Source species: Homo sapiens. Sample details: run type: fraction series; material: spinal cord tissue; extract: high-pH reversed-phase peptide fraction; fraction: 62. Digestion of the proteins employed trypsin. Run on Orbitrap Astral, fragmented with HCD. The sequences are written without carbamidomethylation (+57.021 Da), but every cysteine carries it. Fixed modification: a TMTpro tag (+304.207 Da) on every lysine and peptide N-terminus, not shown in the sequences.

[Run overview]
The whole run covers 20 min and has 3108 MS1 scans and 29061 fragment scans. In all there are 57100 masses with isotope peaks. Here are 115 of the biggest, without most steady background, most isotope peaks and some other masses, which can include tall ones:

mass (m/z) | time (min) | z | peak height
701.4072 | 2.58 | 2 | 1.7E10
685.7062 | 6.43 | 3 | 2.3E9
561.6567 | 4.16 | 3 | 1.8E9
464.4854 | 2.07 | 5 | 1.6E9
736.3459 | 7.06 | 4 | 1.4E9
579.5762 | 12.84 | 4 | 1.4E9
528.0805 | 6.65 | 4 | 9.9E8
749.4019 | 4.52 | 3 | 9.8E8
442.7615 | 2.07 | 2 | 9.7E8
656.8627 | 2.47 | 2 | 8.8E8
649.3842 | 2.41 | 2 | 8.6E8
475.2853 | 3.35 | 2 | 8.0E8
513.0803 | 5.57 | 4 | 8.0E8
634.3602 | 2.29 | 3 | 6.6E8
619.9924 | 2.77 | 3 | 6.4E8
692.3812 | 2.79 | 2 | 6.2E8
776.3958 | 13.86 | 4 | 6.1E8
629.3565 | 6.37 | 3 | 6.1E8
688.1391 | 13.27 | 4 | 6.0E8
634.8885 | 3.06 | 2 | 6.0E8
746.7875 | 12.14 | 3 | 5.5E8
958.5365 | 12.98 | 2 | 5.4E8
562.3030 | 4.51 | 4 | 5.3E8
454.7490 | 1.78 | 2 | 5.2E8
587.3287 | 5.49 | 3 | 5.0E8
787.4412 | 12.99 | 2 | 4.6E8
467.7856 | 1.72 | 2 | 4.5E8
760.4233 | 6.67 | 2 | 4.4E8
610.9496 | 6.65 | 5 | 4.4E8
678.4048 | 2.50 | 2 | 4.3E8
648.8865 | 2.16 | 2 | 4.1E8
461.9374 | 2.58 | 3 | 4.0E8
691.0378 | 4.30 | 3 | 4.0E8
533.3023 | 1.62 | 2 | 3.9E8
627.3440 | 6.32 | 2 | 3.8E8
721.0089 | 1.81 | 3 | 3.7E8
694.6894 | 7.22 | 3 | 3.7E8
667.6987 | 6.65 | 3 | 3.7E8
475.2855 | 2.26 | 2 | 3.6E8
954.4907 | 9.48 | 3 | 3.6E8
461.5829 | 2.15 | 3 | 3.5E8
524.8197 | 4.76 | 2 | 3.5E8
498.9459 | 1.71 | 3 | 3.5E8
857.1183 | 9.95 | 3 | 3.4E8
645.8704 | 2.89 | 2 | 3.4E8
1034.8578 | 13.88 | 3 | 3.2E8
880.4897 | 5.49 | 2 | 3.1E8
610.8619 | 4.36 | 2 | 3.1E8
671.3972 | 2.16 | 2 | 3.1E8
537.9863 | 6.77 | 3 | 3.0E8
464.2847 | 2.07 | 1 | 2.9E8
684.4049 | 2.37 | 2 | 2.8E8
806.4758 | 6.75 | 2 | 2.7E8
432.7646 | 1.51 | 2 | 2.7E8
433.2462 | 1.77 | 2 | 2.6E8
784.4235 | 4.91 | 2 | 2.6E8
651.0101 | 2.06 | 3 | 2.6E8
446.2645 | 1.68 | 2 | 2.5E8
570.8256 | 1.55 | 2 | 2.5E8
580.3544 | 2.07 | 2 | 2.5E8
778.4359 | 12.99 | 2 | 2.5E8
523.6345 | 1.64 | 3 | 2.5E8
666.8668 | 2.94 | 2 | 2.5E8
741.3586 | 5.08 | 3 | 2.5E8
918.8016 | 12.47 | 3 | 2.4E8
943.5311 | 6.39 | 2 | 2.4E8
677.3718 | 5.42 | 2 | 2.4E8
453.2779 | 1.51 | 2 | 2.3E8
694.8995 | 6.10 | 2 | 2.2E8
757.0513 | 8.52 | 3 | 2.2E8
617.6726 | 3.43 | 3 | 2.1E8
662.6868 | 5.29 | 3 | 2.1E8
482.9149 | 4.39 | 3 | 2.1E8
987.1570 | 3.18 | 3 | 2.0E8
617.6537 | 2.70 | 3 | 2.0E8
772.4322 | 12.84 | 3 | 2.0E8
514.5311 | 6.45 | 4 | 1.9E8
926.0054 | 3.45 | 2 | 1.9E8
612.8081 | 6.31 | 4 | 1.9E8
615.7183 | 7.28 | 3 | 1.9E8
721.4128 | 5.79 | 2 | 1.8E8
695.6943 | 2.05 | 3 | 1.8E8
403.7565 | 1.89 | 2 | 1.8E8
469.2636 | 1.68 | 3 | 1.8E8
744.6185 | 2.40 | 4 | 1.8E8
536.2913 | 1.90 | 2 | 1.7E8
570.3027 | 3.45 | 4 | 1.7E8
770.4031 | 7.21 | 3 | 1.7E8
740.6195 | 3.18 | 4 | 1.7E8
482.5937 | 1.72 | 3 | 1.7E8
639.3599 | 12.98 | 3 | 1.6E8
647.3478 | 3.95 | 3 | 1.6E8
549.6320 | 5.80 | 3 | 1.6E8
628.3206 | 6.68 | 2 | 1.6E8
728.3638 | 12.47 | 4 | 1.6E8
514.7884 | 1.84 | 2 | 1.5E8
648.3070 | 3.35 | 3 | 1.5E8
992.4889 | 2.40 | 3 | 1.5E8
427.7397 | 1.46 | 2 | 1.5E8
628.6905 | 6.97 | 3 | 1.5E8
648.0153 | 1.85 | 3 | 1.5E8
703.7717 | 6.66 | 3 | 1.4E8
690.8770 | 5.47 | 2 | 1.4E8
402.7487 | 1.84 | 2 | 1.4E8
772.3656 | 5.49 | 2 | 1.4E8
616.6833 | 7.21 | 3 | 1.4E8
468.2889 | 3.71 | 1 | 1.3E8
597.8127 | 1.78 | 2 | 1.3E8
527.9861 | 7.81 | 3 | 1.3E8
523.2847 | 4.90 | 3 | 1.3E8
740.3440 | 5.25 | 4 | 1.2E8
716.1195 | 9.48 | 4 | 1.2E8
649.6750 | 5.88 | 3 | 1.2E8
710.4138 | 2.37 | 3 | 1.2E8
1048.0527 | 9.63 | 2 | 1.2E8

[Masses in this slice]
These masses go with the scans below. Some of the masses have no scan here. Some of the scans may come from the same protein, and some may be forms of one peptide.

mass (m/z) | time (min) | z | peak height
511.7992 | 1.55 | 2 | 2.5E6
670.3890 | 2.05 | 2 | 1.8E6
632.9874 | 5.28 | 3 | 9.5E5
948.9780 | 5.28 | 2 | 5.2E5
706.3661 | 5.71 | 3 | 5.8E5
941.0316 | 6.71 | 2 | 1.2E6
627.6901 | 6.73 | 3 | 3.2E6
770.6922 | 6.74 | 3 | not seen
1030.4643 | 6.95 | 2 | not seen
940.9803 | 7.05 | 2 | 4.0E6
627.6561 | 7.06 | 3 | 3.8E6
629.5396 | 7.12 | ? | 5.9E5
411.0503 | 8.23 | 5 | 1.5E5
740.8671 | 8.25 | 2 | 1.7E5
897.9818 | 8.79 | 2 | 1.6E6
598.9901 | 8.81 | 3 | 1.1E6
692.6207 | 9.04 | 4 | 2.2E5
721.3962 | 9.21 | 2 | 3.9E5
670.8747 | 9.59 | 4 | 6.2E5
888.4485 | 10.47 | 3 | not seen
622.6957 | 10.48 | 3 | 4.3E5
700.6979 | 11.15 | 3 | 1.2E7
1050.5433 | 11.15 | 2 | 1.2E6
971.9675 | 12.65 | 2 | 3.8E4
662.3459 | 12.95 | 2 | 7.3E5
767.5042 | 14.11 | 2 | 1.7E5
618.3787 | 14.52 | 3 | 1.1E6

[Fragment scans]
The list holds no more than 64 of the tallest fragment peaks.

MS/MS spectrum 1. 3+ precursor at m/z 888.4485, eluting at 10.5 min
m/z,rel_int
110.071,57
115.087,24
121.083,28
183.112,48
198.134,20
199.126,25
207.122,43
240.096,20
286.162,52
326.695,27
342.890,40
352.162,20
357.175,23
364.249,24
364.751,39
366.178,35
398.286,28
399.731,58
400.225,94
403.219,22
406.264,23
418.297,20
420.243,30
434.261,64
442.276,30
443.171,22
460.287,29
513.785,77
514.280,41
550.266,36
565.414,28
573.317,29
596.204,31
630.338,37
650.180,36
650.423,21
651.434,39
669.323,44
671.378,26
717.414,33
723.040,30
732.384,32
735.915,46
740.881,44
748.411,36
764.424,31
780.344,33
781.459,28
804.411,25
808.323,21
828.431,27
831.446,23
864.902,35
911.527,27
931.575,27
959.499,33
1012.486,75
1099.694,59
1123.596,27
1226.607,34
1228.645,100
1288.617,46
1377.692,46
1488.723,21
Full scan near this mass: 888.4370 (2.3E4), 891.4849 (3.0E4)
Sequences that fit:
  HEVQLDMEPQGCLVAEVTFR as its M+1 isotope - outside chance
Protein: Serine/threonine-protein kinase N1 (PKN1, Q16512), if the peptide is right
Peaks accounted for:
b1+: 442.28
b2++: 286.16
b4++: 399.73
b5+: 911.53
b6++: 513.79
b12++: 864.90
y7-NH3+: 804.41
y13-NH3+: 1488.72
b3-H2O++: 326.70
imm. H: 110.07

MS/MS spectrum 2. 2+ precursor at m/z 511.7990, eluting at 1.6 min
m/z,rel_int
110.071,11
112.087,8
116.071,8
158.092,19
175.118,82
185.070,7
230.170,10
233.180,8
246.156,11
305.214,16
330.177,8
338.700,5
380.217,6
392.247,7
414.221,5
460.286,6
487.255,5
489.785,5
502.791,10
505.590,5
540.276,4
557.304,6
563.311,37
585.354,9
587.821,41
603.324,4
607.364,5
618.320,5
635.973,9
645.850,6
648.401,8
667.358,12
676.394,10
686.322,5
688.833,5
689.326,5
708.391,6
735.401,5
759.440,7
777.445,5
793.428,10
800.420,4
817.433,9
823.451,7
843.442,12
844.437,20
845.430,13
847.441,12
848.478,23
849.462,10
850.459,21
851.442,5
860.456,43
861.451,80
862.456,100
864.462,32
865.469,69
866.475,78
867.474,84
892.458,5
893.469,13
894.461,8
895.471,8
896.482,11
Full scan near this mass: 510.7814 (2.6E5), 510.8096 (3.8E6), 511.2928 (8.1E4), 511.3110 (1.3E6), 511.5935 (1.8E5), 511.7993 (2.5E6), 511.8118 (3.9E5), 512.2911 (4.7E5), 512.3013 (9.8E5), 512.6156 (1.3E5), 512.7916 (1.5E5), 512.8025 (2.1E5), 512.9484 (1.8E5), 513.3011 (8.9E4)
Sequences that fit:
  SGNITAR - secure
Protein: Ferry endosomal RAB5 effector complex subunit 3 (FERRY3, Q9NQ89)
Peaks accounted for:
y1+: 175.12
y2+: 246.16
y4+: 460.29
b1+: 392.25
b3+: 563.31
b4+: 676.39
b5+: 777.45
b6+: 848.48
y1-NH3+: 158.09
y3-NH3+: 330.18
y5-NH3+: 557.30
b5-H2O+: 759.44
a4+: 648.40
parent-H2O++: 502.79
imm. R-NH3: 112.09
intact tag: 305.21

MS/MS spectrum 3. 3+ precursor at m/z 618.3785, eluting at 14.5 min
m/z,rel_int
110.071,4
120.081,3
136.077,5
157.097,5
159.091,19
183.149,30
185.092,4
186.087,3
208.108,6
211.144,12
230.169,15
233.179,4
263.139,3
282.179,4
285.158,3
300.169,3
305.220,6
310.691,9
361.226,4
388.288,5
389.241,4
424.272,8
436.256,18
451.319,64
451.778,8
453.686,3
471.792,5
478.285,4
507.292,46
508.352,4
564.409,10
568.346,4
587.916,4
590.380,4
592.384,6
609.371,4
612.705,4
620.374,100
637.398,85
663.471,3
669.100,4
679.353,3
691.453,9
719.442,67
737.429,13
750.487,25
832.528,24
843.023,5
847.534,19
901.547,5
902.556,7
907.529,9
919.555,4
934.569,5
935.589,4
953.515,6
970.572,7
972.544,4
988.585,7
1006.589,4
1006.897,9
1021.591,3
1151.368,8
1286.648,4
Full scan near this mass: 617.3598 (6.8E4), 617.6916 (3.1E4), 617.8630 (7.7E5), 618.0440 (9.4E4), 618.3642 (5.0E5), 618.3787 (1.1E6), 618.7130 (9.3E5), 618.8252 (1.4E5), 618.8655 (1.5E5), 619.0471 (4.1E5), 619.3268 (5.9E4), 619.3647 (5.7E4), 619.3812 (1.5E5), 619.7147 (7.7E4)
Sequences that fit:
  MALVLSSPLWK - secure
Protein: Zinc finger ZZ-type and EF-hand domain-containing protein 1 (ZZEF1, O43149)
Peaks accounted for:
y1+: 451.32
y2+: 637.40
y3+: 750.49
y4+: 847.53
y4++: 424.27
y5+: 934.57
y6+: 1021.59
b1+: 436.26
b2+: 507.29
b3+: 620.37
b4+: 719.44
b5+: 832.53
b6+: 919.56
b7+: 1006.59
y2-NH3++: 310.69
b6-H2O+: 901.55
b7-H2O+: 988.59
a3+: 592.38
parent-NH3+++: 612.71
internal-SP-CO: 157.10
internal-PL-CO: 183.15
internal-SP: 185.09
internal-PL: 211.14
internal-LW: 300.17
imm. W: 159.09

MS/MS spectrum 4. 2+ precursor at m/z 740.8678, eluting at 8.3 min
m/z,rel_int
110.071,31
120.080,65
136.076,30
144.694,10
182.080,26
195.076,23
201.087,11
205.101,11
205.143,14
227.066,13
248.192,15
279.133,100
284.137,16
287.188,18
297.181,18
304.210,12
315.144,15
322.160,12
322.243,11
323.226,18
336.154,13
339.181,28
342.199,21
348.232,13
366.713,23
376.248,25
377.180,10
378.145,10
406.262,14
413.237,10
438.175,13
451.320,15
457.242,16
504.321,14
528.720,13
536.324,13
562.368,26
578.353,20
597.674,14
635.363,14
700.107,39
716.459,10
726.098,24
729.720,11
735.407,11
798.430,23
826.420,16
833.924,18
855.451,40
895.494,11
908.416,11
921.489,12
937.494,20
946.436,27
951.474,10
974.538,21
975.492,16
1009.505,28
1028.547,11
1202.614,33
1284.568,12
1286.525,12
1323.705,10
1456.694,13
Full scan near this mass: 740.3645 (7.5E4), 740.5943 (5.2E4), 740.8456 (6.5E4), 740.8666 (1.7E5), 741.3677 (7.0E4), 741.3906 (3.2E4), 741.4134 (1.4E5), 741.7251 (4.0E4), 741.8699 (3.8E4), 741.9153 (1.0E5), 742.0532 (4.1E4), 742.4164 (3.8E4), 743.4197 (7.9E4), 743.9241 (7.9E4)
Sequences that fit:
  TATGYGFAEPY - secure
Protein: Phosphatidylinositol 3-kinase regulatory subunit alpha (PIK3R1, P27986)
Peaks accounted for:
y1+: 182.08
y2+: 279.13
b1+: 406.26
b3+: 578.35
b4+: 635.36
b5+: 798.43
b6+: 855.45
b9+: 1202.61
imm. F: 120.08
imm. Y: 136.08

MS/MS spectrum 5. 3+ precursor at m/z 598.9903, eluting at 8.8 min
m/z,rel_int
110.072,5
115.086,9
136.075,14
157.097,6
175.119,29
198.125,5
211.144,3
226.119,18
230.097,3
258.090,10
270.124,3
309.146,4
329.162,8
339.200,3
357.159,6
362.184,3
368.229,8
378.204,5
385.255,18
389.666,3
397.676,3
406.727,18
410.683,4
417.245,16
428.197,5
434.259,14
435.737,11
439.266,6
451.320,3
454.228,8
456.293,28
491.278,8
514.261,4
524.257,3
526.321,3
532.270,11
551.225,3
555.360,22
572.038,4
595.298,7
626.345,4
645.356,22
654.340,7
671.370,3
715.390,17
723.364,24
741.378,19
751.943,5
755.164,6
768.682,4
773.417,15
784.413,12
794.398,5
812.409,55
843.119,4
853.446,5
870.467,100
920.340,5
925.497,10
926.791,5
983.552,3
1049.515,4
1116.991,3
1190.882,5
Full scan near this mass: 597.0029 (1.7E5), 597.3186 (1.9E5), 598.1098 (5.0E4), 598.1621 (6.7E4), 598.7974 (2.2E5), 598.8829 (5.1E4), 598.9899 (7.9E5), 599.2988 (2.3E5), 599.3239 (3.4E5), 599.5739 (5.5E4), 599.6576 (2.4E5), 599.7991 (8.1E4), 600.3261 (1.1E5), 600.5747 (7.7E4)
Sequences that fit:
  EGYSALPQLDIER - secure
Protein: Serine--tRNA ligase, mitochondrial (SARS2, Q9NP81)
Peaks accounted for:
y1+: 175.12
y3+: 417.25
y4+: 532.27
y5+: 645.36
y6+: 773.42
y7+: 870.47
y7++: 435.74
y8+: 983.55
b1+: 434.26
b2+: 491.28
b3+: 654.34
b4+: 741.38
b5+: 812.41
b6+: 925.50
y4-H2O+: 514.26
y6-H2O++: 378.20
y7-NH3+: 853.45
b4-H2O+: 723.36
b5-H2O+: 794.40
a3+: 626.35
a5+: 784.41
internal-PQ-CO: 198.13
internal-LP: 211.14
internal-PQ: 226.12
internal-LPQ: 339.20
internal-PQLD: 454.23
imm. Y: 136.08

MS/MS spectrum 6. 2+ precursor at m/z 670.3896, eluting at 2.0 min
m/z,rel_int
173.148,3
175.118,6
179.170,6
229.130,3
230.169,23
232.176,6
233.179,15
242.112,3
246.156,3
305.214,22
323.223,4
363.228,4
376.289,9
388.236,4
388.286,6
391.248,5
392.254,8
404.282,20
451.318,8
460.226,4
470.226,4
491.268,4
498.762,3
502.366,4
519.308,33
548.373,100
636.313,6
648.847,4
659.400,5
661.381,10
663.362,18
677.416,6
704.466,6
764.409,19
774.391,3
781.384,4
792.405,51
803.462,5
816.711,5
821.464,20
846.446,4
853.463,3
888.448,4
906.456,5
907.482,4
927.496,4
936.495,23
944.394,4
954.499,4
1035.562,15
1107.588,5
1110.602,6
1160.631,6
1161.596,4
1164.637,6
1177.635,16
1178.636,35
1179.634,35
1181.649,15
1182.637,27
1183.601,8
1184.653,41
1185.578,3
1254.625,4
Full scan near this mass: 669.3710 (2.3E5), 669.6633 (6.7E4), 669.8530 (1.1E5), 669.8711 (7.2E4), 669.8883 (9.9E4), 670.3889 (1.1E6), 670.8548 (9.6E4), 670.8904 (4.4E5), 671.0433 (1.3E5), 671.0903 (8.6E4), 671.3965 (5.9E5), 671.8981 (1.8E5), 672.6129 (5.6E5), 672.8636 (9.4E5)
Sequences that fit:
  VDGSEPK - secure
Protein: Lysine--tRNA ligase (KARS1, Q15046)
Peaks accounted for:
y1+: 451.32
y2+: 548.37
y3+: 677.42
y5+: 821.46
y6+: 936.50
b1+: 404.28
b2+: 519.31
b4+: 663.36
b5+: 792.41
y3-H2O+: 659.40
y5-H2O+: 803.46
b5-H2O+: 774.39
a1+: 376.29
a5+: 764.41
parent-H2O++: 661.38
intact tag: 305.21

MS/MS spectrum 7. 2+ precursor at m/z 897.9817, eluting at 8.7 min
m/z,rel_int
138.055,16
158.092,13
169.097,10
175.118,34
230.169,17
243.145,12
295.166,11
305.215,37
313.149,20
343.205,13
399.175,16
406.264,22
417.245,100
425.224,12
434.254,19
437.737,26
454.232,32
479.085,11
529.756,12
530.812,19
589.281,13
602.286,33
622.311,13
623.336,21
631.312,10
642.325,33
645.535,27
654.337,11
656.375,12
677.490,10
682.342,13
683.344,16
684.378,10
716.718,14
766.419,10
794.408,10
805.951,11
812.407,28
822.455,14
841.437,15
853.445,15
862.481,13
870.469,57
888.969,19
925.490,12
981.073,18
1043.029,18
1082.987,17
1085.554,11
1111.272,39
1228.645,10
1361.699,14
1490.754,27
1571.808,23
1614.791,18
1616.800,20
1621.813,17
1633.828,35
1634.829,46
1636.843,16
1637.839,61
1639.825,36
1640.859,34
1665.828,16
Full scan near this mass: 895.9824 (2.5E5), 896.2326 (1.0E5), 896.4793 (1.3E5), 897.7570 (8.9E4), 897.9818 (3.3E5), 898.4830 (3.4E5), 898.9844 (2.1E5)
The same neutral mass as scan 5, at another charge and at about the same time. Shared peaks include that scan's b1+, b3+, b5+, b6+, y1+, y3+ and y7+.
Sequences that fit:
  EGYSALPQLDIER - secure
Protein: Serine--tRNA ligase, mitochondrial (SARS2, Q9NP81)
Peaks accounted for:
y1+: 175.12
y3+: 417.25
y7+: 870.47
y12+: 1361.70
b1+: 434.25
b3+: 654.34
b5+: 812.41
b6+: 925.49
y1-NH3+: 158.09
y7-NH3+: 853.45
a1+: 406.26
parent-H2O++: 888.97
intact tag: 305.22

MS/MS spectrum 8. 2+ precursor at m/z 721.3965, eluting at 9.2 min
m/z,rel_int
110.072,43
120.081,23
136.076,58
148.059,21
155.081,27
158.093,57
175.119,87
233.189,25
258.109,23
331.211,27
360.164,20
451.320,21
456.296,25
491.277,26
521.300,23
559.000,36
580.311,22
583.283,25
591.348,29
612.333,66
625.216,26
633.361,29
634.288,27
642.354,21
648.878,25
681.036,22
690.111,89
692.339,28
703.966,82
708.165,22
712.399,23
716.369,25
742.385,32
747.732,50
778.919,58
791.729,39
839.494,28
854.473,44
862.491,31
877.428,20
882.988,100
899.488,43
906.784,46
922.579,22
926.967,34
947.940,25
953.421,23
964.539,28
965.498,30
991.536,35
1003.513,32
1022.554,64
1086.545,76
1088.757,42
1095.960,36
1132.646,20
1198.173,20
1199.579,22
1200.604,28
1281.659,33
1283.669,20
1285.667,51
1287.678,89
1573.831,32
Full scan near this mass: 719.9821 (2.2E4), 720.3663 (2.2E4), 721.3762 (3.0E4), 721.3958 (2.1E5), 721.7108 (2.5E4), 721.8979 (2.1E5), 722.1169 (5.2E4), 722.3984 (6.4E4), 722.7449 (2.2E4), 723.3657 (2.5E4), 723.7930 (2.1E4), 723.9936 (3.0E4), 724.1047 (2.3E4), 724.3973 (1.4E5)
Sequences that fit:
  DLSIEEYIR - secure
Protein: Probable arginine--tRNA ligase, mitochondrial (RARS2, Q5T160)
Peaks accounted for:
y1+: 175.12
y4+: 580.31
y8+: 1022.55
b5+: 862.49
b6+: 991.54
y1-NH3+: 158.09
y5-NH3+: 692.34
parent-H2O++: 712.40
imm. Y: 136.08

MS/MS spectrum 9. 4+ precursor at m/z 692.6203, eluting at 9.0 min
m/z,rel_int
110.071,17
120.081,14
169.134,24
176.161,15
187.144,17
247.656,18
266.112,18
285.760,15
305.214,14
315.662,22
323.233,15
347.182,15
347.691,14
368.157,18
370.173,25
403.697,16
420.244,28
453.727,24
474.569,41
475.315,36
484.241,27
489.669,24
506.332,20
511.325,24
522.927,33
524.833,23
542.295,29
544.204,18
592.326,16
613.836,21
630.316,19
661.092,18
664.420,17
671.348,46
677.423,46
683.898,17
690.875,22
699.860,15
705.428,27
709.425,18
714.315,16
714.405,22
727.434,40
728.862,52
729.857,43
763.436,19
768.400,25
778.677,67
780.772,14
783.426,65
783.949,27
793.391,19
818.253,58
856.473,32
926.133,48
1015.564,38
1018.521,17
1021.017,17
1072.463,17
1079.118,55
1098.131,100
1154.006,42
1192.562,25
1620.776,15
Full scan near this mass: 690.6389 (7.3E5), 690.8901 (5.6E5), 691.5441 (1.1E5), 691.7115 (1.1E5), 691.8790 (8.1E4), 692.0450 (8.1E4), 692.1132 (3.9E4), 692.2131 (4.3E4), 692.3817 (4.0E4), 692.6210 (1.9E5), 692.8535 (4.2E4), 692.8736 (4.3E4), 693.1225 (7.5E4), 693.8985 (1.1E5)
Sequences that fit:
  MDQDKDDQITLEEFK - probable
Protein: Hippocalcin-like protein 4 (HPCAL4, Q9UM19)
Peaks accounted for:
y3+: 727.43
y4+: 856.47
b5++: 613.84
b6++: 671.35
b7++: 728.86
b12++: 1021.02
imm. F: 120.08
intact tag: 305.21

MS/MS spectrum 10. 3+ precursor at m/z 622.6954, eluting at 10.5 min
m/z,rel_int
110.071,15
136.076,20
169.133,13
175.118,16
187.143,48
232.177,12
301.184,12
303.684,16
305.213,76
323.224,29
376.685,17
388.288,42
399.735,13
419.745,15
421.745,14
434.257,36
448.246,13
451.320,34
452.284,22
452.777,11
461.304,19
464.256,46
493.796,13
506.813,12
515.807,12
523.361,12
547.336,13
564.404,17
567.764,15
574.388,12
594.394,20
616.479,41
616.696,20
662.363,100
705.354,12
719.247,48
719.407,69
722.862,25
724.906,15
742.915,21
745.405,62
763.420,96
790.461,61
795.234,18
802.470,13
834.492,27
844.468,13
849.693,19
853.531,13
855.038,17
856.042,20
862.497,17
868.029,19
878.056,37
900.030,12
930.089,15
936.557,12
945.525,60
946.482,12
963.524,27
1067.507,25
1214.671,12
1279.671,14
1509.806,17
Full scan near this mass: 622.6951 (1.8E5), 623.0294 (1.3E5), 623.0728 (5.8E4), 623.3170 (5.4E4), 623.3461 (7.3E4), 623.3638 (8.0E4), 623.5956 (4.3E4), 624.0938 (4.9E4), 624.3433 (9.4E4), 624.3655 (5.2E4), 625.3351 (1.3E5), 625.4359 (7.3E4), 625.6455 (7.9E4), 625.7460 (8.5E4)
Sequences that fit:
  ELDTVTLED(-18.01)IK - uncertain
  ELDTVTLE(-18.01)DIK - uncertain
Protein: 26S proteasome non-ATPase regulatory subunit 3 (PSMD3, O43242)
Fragments explained for the leading candidate:
y1+: 451.32
y2+: 564.40
y4+: 790.46
y5++: 452.28
b1+: 434.26
b2+: 547.34
b3+: 662.36
b4+: 763.42
b5+: 862.50
b6+: 963.52
y6-H2O++: 493.80
b4-H2O+: 745.41
b5-H2O+: 844.47
b6-H2O+: 945.53
a5+: 834.49
parent-H2O+++: 616.70
intact tag: 305.21

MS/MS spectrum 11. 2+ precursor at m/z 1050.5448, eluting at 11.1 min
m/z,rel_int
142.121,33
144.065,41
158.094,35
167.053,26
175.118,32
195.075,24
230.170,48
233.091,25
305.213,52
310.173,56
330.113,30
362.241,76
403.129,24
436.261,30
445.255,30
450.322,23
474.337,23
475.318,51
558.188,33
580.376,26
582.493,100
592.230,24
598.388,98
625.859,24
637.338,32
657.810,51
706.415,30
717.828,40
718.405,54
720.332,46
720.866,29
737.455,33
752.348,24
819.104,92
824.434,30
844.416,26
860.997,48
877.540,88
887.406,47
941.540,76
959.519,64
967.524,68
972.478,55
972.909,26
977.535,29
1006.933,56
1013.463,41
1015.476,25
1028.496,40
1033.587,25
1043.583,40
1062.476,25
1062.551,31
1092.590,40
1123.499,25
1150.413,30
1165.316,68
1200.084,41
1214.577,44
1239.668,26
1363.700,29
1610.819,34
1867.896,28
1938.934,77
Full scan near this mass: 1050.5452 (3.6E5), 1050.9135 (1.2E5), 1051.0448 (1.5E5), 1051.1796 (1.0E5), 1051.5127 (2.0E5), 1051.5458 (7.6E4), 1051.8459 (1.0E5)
Sequences that fit:
  GIENYYDDLDFK - probable
Protein: Tetraspanin-15 (TSPAN15, O95858)
Peaks accounted for:
y2+: 598.39
y5+: 941.54
b1+: 362.24
b2+: 475.32
b4+: 718.41
y2-H2O+: 580.38
intact tag: 305.21

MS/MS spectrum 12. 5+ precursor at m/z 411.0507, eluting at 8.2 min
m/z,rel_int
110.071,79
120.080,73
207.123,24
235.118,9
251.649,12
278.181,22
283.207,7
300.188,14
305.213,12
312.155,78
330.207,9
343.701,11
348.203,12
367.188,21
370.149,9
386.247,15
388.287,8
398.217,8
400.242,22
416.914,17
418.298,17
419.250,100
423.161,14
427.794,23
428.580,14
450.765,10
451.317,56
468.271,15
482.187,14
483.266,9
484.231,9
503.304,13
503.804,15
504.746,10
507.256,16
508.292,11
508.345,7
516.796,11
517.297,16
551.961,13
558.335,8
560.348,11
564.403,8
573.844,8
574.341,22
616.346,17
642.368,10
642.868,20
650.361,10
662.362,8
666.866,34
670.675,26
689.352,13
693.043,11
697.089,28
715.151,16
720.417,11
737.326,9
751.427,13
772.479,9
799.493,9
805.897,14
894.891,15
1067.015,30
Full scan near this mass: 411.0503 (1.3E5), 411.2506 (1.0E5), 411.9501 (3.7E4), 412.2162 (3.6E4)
Sequences that fit:
  LHMLPHLHFGLK - secure
Protein: Lysine--tRNA ligase (KARS1, Q15046)
Peaks accounted for:
y1+: 451.32
y2+: 564.40
b1+: 418.30
b2++: 278.18
b3++: 343.70
b4++: 400.24
b6++: 517.30
b7++: 573.84
b8++: 642.37
b8+++: 428.58
b6-H2O++: 508.29
internal-LPH: 348.20
internal-LHF: 398.22
internal-PHLHFG: 689.35
imm. H: 110.07
imm. F: 120.08
intact tag: 305.21

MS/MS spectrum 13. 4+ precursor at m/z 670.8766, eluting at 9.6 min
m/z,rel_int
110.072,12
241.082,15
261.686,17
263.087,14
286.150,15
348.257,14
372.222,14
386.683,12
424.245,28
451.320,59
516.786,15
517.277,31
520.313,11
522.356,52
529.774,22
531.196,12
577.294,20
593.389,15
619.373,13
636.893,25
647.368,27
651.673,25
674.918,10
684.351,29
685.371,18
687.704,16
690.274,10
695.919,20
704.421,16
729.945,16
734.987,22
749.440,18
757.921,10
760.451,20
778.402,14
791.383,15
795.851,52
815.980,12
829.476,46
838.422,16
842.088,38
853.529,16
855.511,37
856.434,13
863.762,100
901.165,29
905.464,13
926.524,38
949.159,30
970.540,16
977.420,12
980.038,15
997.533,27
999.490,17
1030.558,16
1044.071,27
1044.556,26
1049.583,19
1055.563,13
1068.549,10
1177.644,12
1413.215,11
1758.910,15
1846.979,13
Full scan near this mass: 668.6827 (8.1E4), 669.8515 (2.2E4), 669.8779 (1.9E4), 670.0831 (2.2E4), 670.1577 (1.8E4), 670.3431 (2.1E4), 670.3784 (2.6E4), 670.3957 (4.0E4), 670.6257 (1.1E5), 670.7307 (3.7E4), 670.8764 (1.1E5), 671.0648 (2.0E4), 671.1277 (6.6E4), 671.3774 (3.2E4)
Sequences that fit:
  VDQLSGEQEVLRGELEAAK as its M+1 isotope - probable
Protein: C-Jun-amino-terminal kinase-interacting protein 3 (MAPK8IP3, Q9UPT6)
Peaks accounted for:
y1+: 451.32
y2+: 522.36
y2++: 261.69
y3+: 593.39
b3+: 647.37
b4+: 760.45
y4-H2O+: 704.42
y9-H2O++: 636.89
b5-H2O+: 829.48
a3+: 619.37

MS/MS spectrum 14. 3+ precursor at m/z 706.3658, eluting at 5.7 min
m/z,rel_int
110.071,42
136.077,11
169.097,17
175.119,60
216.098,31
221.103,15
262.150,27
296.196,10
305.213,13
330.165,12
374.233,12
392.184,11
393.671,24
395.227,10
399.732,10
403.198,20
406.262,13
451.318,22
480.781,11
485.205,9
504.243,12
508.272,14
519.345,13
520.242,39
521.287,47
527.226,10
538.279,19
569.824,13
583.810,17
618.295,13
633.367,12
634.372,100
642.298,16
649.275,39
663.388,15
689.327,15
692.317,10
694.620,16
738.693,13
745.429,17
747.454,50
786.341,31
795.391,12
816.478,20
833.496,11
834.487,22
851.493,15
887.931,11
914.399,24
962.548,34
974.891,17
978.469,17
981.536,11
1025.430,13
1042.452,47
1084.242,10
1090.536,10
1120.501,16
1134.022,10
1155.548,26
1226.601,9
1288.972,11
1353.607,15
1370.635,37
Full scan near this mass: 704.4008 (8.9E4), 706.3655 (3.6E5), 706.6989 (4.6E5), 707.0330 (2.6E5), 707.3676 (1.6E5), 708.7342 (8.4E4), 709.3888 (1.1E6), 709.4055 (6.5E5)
Sequences that fit:
  SELLSQLQQHEEESR - secure
Protein: Small ribosomal subunit protein mS31 (MRPS31, Q92665)
Peaks accounted for:
y1+: 175.12
y2+: 262.15
y4+: 520.24
y5+: 649.28
y6+: 786.34
y6++: 393.67
y7+: 914.40
y8+: 1042.45
y9+: 1155.55
y10++: 642.30
y11+: 1370.64
b2+: 521.29
b3+: 634.37
b4+: 747.45
b5+: 834.49
b6+: 962.55
y8-NH3+: 1025.43
y11-NH3+: 1353.61
b5-H2O+: 816.48
internal-SQ: 216.10
imm. H: 110.07
intact tag: 305.21

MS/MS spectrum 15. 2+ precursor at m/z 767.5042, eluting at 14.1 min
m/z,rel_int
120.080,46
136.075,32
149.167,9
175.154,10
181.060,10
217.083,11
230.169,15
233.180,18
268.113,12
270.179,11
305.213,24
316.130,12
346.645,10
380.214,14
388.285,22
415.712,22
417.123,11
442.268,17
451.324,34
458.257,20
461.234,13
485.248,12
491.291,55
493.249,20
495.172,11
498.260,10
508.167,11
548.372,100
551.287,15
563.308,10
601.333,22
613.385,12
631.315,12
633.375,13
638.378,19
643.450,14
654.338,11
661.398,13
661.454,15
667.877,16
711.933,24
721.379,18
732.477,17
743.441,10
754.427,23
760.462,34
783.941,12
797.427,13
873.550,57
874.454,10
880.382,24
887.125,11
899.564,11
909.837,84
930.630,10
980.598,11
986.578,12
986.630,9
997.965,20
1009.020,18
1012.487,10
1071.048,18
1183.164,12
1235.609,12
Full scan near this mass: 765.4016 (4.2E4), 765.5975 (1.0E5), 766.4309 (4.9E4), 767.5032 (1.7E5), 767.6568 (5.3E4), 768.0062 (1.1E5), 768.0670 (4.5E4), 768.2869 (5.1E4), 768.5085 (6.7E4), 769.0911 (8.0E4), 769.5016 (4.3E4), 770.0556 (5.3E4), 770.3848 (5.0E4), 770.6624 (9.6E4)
Sequences that fit:
  WLGVLLPK - secure
Protein: Beta-galactosidase (GLB1, P16278)
Peaks accounted for:
y1+: 451.32
y2+: 548.37
y3+: 661.45
y6+: 930.63
b1+: 491.29
b3+: 661.40
b4+: 760.46
b5+: 873.55
b6+: 986.63
internal-LGV: 270.18
intact tag: 305.21

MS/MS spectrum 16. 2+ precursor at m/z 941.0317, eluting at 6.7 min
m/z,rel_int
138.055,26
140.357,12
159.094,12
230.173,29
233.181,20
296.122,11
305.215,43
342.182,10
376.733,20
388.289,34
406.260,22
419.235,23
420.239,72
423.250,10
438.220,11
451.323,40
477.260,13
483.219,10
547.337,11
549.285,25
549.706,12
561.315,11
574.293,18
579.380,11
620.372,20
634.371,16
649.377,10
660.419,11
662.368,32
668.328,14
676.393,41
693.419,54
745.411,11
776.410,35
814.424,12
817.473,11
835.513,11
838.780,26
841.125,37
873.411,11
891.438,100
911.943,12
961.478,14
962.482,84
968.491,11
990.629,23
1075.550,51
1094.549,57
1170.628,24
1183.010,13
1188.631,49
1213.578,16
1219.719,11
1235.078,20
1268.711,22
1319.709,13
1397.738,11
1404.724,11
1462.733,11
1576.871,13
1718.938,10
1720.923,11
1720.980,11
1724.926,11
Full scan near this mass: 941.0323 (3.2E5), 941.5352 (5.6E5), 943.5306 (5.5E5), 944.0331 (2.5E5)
Sequences that fit:
  DEINDALINQK - secure
Protein: Serine/threonine-protein kinase MARK1 (MARK1, Q9P0L2)
Peaks accounted for:
y1+: 451.32
y2+: 579.38
y3+: 693.42
y6+: 990.63
y8+: 1219.72
b1+: 420.24
b2+: 549.29
b3+: 662.37
b4+: 776.41
b5+: 891.44
b6+: 962.48
b7+: 1075.55
b8+: 1188.63
y3-NH3+: 676.39
b5-H2O+: 873.41
b8-H2O+: 1170.63
a3+: 634.37
intact tag: 305.22

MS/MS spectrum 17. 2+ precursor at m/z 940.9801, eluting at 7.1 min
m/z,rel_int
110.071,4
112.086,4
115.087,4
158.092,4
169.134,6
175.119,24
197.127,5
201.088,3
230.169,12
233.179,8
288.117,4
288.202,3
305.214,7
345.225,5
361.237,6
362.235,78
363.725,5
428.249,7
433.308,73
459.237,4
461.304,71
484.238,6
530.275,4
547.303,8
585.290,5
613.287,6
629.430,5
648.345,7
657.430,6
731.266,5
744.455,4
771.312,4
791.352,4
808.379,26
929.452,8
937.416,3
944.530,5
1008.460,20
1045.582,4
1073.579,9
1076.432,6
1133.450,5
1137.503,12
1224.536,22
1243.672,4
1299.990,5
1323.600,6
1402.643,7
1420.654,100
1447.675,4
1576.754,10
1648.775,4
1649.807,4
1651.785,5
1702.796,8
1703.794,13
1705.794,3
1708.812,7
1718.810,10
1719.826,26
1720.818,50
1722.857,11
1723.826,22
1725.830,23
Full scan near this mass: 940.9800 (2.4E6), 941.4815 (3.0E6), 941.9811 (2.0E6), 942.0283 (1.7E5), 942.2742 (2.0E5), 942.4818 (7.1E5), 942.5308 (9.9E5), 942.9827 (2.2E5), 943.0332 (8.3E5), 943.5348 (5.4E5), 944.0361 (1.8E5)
Sequences that fit:
  GVPVSEAECTAMGLR - secure
Protein: Mitochondrial amidoxime reducing component 2 (MTARC2, Q969Z3) (or a close relative)
Peaks accounted for:
y1+: 175.12
y2+: 288.20
y3+: 345.23
y5+: 547.30
y6+: 648.35
y7+: 808.38
y8+: 937.42
y9+: 1008.46
y10+: 1137.50
y11+: 1224.54
y12+: 1323.60
y13+: 1420.65
b1+: 362.24
b2+: 461.30
b4+: 657.43
b5+: 744.46
b7+: 944.53
b8+: 1073.58
y1-NH3+: 158.09
y4-NH3+: 459.24
y5-NH3+: 530.28
y7-NH3+: 791.35
y13-H2O+: 1402.64
a2+: 433.31
a4+: 629.43
a8+: 1045.58
internal-VP-CO: 169.13
internal-VP: 197.13
internal-EA: 201.09
internal-SEA: 288.12
internal-PVSEA: 484.24
imm. R-NH3: 112.09
intact tag: 305.21

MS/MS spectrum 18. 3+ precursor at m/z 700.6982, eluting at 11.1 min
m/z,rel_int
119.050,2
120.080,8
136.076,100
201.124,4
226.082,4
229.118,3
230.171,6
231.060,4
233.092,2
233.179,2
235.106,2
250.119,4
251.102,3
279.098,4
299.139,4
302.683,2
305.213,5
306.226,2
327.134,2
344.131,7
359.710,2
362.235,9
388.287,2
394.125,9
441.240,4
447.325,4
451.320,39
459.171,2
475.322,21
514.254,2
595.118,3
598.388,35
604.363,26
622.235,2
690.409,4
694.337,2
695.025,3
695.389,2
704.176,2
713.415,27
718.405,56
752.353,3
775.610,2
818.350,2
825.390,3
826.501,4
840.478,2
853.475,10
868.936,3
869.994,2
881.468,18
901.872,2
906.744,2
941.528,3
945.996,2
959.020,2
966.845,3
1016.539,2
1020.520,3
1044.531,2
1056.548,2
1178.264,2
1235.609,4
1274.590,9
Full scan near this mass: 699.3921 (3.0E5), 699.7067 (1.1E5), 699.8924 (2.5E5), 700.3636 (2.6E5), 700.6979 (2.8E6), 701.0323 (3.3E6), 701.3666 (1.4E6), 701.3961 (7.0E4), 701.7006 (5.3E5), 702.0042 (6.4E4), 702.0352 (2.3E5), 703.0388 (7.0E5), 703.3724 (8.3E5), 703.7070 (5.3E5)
Same neutral mass as scan 11, in a different charge state and at about the same time. Recurring here: scan 11's b1+, b2+, b4+, y2+ and y5+.
Sequences that fit:
  GIENYYDDLDFK - secure
Protein: Tetraspanin-15 (TSPAN15, O95858)
Peaks accounted for:
y1+: 451.32
y2+: 598.39
y3+: 713.42
y4+: 826.50
y5+: 941.53
y6+: 1056.55
b1+: 362.24
b2+: 475.32
b3+: 604.36
b4+: 718.41
b5+: 881.47
b6+: 1044.53
b8+: 1274.59
a2+: 447.33
a4+: 690.41
a5+: 853.48
a6+: 1016.54
parent-NH3+++: 695.03
internal-DL-CO: 201.12
internal-DL: 229.12
internal-DD: 231.06
internal-YD-CO: 251.10
internal-YD: 279.10
internal-YY-CO: 299.14
internal-YY: 327.13
internal-YDD: 394.13
internal-DDLD: 459.17
imm. F: 120.08
imm. Y: 136.08
intact tag: 305.21

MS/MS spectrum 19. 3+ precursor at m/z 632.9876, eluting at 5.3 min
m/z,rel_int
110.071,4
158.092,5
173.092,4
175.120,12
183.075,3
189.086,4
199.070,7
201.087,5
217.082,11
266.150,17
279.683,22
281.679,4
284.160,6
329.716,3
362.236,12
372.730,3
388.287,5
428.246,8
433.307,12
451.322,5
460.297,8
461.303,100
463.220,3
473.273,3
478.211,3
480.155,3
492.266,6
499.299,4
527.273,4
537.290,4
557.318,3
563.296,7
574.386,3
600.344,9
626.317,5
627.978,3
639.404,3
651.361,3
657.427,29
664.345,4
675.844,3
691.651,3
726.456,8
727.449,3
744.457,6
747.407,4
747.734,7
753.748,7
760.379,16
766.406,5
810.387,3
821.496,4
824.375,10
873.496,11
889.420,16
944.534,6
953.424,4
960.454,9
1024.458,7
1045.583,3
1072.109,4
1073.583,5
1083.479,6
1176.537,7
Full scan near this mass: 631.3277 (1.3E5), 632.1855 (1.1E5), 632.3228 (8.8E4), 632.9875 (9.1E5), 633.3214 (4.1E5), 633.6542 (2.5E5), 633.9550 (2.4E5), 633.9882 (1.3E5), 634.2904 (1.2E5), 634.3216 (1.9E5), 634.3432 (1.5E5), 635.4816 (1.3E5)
Relative to scan 17, this peptide measures about 16.00 Da heavier. Shared peaks include scan 17's b1+, b2+, b4+, b5+, b7+, b8+ and y1+. Moved by the same mass: that scan's y5+ to 563.30, y6+ to 664.35, y7+ to 824.38, y8+ to 953.42, y9+ to 1024.46.
Sequences that fit:
  GVPVSEAECTAM(+15.99)GLR - secure
Protein: Mitochondrial amidoxime reducing component 2 (MTARC2, Q969Z3) (or a close relative)
Peaks accounted for:
y1+: 175.12
y4+: 492.27
y5+: 563.30
y6+: 664.35
y7+: 824.38
y8+: 953.42
y9+: 1024.46
b1+: 362.24
b2+: 461.30
b4+: 657.43
b5+: 744.46
b6+: 873.50
b7+: 944.53
b8+: 1073.58
y1-NH3+: 158.09
y5-CH4SO+: 499.30
y6-CH4SO+: 600.34
y7-CH4SO+: 760.38
y8-CH4SO+: 889.42
y9-CH4SO+: 960.45
y11-CH4SO+: 1176.54
b5-H2O+: 726.46
a2+: 433.31
a8+: 1045.58
internal-TA: 173.09
internal-EA-H2O: 183.08
internal-SE-CO: 189.09
internal-SE-H2O: 199.07
internal-EA: 201.09
internal-SE: 217.08
internal-PVS-H2O: 266.15
internal-PVS: 284.16
internal-CTAM(+15.99): 480.16

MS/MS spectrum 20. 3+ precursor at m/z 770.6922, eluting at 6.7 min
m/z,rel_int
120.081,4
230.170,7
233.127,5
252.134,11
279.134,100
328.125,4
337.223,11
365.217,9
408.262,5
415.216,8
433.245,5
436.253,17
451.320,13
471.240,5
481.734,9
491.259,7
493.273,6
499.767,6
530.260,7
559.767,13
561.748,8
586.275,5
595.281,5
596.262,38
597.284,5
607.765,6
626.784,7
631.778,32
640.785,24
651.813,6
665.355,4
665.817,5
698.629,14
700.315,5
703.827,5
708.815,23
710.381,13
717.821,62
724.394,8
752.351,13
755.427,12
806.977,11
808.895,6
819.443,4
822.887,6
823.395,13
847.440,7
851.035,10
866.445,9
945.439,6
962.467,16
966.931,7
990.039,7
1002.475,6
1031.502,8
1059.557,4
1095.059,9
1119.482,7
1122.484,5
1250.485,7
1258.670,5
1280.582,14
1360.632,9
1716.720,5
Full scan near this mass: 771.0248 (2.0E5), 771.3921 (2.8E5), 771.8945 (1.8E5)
Sequences that fit:
  NQYHDCSAPGPLACGVPY - secure
Protein: Tetraspanin-15 (TSPAN15, O95858)
Peaks accounted for:
y2+: 279.13
b3+: 710.38
b4+: 847.44
b5+: 962.47
b5++: 481.73
b6+: 1122.48
b6++: 561.75
b8+: 1280.58
b8++: 640.79
b10++: 717.82
b12++: 822.89
b15++: 966.93
b4-H2O++: 415.22
b5-NH3+: 945.44
b7-H2O++: 596.26
b8-H2O++: 631.78
b10-H2O++: 708.82
a4+: 819.44
internal-PGP: 252.13
internal-PGPL: 365.22
internal-PGPLA: 436.25

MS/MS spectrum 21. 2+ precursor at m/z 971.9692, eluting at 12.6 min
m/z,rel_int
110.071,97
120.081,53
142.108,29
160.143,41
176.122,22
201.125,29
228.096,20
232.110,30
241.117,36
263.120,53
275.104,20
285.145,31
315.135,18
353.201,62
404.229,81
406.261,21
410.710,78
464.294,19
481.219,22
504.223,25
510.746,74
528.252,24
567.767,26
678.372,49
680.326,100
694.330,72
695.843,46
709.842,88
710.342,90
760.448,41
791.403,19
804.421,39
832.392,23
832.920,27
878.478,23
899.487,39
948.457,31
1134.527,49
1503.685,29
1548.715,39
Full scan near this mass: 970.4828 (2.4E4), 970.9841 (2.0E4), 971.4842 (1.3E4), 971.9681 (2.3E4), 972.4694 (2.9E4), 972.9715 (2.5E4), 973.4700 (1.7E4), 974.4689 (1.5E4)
Sequences that fit: unknown

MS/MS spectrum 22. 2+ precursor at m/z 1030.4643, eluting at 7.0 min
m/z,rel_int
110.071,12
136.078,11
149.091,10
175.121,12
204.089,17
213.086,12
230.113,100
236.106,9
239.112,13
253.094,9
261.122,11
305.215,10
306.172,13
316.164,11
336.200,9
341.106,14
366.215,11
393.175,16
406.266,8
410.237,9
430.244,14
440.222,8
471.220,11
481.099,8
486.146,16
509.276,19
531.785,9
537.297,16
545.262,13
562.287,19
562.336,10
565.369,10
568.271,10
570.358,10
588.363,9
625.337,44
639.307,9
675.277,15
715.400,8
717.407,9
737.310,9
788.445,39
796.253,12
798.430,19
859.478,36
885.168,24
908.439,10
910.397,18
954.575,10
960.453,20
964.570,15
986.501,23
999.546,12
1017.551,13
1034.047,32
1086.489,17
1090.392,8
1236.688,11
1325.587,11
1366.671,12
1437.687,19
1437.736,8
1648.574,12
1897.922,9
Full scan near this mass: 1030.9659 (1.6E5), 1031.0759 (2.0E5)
Sequences that fit:
  PSVEAAGTGCCLCYPN - probable
Protein: Tetraspanin-15 (TSPAN15, O95858)
Peaks accounted for:
y2+: 230.11
y3+: 393.18
b3+: 588.36
b4+: 717.41
b5+: 788.45
b6+: 859.48
b8+: 1017.55
y2-NH3+: 213.09
b3-H2O+: 570.36
b8-H2O+: 999.55
imm. Y: 136.08
intact tag: 305.22

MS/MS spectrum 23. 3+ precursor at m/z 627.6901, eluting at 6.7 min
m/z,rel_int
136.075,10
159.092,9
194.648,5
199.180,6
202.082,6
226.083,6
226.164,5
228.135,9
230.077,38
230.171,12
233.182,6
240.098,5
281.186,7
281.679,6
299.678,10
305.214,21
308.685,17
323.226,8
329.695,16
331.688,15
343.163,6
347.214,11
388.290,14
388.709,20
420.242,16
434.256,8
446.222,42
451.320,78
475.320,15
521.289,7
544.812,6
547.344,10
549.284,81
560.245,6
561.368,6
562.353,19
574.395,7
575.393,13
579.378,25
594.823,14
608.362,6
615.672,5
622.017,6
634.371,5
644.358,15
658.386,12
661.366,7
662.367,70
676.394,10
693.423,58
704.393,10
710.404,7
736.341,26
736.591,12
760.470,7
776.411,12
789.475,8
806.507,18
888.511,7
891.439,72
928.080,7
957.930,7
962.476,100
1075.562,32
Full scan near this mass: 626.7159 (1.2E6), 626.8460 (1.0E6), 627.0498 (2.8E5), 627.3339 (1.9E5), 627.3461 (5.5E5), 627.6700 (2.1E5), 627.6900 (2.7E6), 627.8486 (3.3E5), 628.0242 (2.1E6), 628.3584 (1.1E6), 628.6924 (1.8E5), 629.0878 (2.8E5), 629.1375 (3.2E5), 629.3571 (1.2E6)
Same neutral mass as scan 16, in a different charge state and at about the same time. The peaks in common include that scan's b3+, b4+, b5+, b6+, b7+, y1+, y2+ and y3+.
Sequences that fit:
  DEINDALINQK - secure
Protein: Serine/threonine-protein kinase MARK1 (MARK1, Q9P0L2)
Peaks accounted for:
y1+: 451.32
y1++: 226.16
y2+: 579.38
y3+: 693.42
y3++: 347.21
y4+: 806.51
b1+: 420.24
b2+: 549.28
b3+: 662.37
b4+: 776.41
b5+: 891.44
b6+: 962.48
b7+: 1075.56
y2-H2O+: 561.37
y2-NH3+: 562.35
y2-NH3++: 281.68
y3-NH3+: 676.39
y4-NH3+: 789.48
y7-NH3++: 544.81
y9-NH3++: 658.39
b3-H2O+: 644.36
a2+: 521.29
a3+: 634.37
parent-NH3+++: 622.02
internal-ND-CO: 202.08
internal-IN: 228.14
internal-ND: 230.08
internal-IND: 343.16
intact tag: 305.21

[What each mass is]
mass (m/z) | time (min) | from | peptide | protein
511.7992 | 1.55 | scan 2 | SGNITAR | FERRY3
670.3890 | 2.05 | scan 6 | VDGSEPK | KARS1
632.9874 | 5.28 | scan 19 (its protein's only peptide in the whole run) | GVPVSEAECTAM(+15.99)GLR | MTARC2 (or a close relative) (rests on one peptide)
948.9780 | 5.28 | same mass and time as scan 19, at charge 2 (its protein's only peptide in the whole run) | GVPVSEAECTAM(+15.99)GLR | MTARC2 (or a close relative) (rests on one peptide)
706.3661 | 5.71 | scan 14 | SELLSQLQQHEEESR | MRPS31
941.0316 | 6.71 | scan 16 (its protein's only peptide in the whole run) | DEINDALINQK | MARK1 (rests on one peptide)
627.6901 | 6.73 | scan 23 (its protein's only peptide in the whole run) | DEINDALINQK | MARK1 (rests on one peptide)
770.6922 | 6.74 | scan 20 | NQYHDCSAPGPLACGVPY | TSPAN15
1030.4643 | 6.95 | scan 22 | PSVEAAGTGCCLCYPN | TSPAN15
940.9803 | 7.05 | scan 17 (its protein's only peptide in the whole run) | GVPVSEAECTAMGLR | MTARC2 (or a close relative) (rests on one peptide)
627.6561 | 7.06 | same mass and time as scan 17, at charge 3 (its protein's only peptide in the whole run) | GVPVSEAECTAMGLR | MTARC2 (or a close relative) (rests on one peptide)
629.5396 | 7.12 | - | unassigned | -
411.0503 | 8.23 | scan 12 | LHMLPHLHFGLK | KARS1
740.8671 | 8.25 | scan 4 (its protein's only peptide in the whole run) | TATGYGFAEPY | PIK3R1 (rests on one peptide)
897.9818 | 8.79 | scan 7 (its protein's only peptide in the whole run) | EGYSALPQLDIER | SARS2 (rests on one peptide)
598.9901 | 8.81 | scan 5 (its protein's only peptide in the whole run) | EGYSALPQLDIER | SARS2 (rests on one peptide)
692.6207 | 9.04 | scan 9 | MDQDKDDQITLEEFK | HPCAL4
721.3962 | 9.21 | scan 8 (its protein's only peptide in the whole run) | DLSIEEYIR | RARS2 (rests on one peptide)
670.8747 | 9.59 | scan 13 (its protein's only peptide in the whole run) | VDQLSGEQEVLRGELEAAK as its M+1 isotope | MAPK8IP3 (rests on one peptide)
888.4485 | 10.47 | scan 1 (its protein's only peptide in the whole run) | HEVQLDMEPQGCLVAEVTFR as its M+1 isotope (only a guess) | PKN1, if the peptide is right (rests on one peptide)
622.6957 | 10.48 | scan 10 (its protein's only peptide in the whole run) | ELDTVTLED(-18.01)IK (site uncertain) | PSMD3 (rests on one peptide)
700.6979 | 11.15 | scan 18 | GIENYYDDLDFK | TSPAN15
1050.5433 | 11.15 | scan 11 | GIENYYDDLDFK | TSPAN15
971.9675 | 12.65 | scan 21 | unassigned | -
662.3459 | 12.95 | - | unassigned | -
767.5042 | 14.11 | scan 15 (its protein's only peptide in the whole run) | WLGVLLPK | GLB1 (rests on one peptide)
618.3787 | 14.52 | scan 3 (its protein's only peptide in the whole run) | MALVLSSPLWK | ZZEF1 (rests on one peptide)

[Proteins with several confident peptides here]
- Scans 6 and 12: 2 peptides of Lysine--tRNA ligase (KARS1, Q15046). These scans cover residues 11-17 and 210-221 of its 597 residues.
- Scans 11, 18, 20 and 22: 3 peptides of Tetraspanin-15 (TSPAN15, O95858). These scans cover residues 131-142, 166-183 and 279-294 of its 294 residues.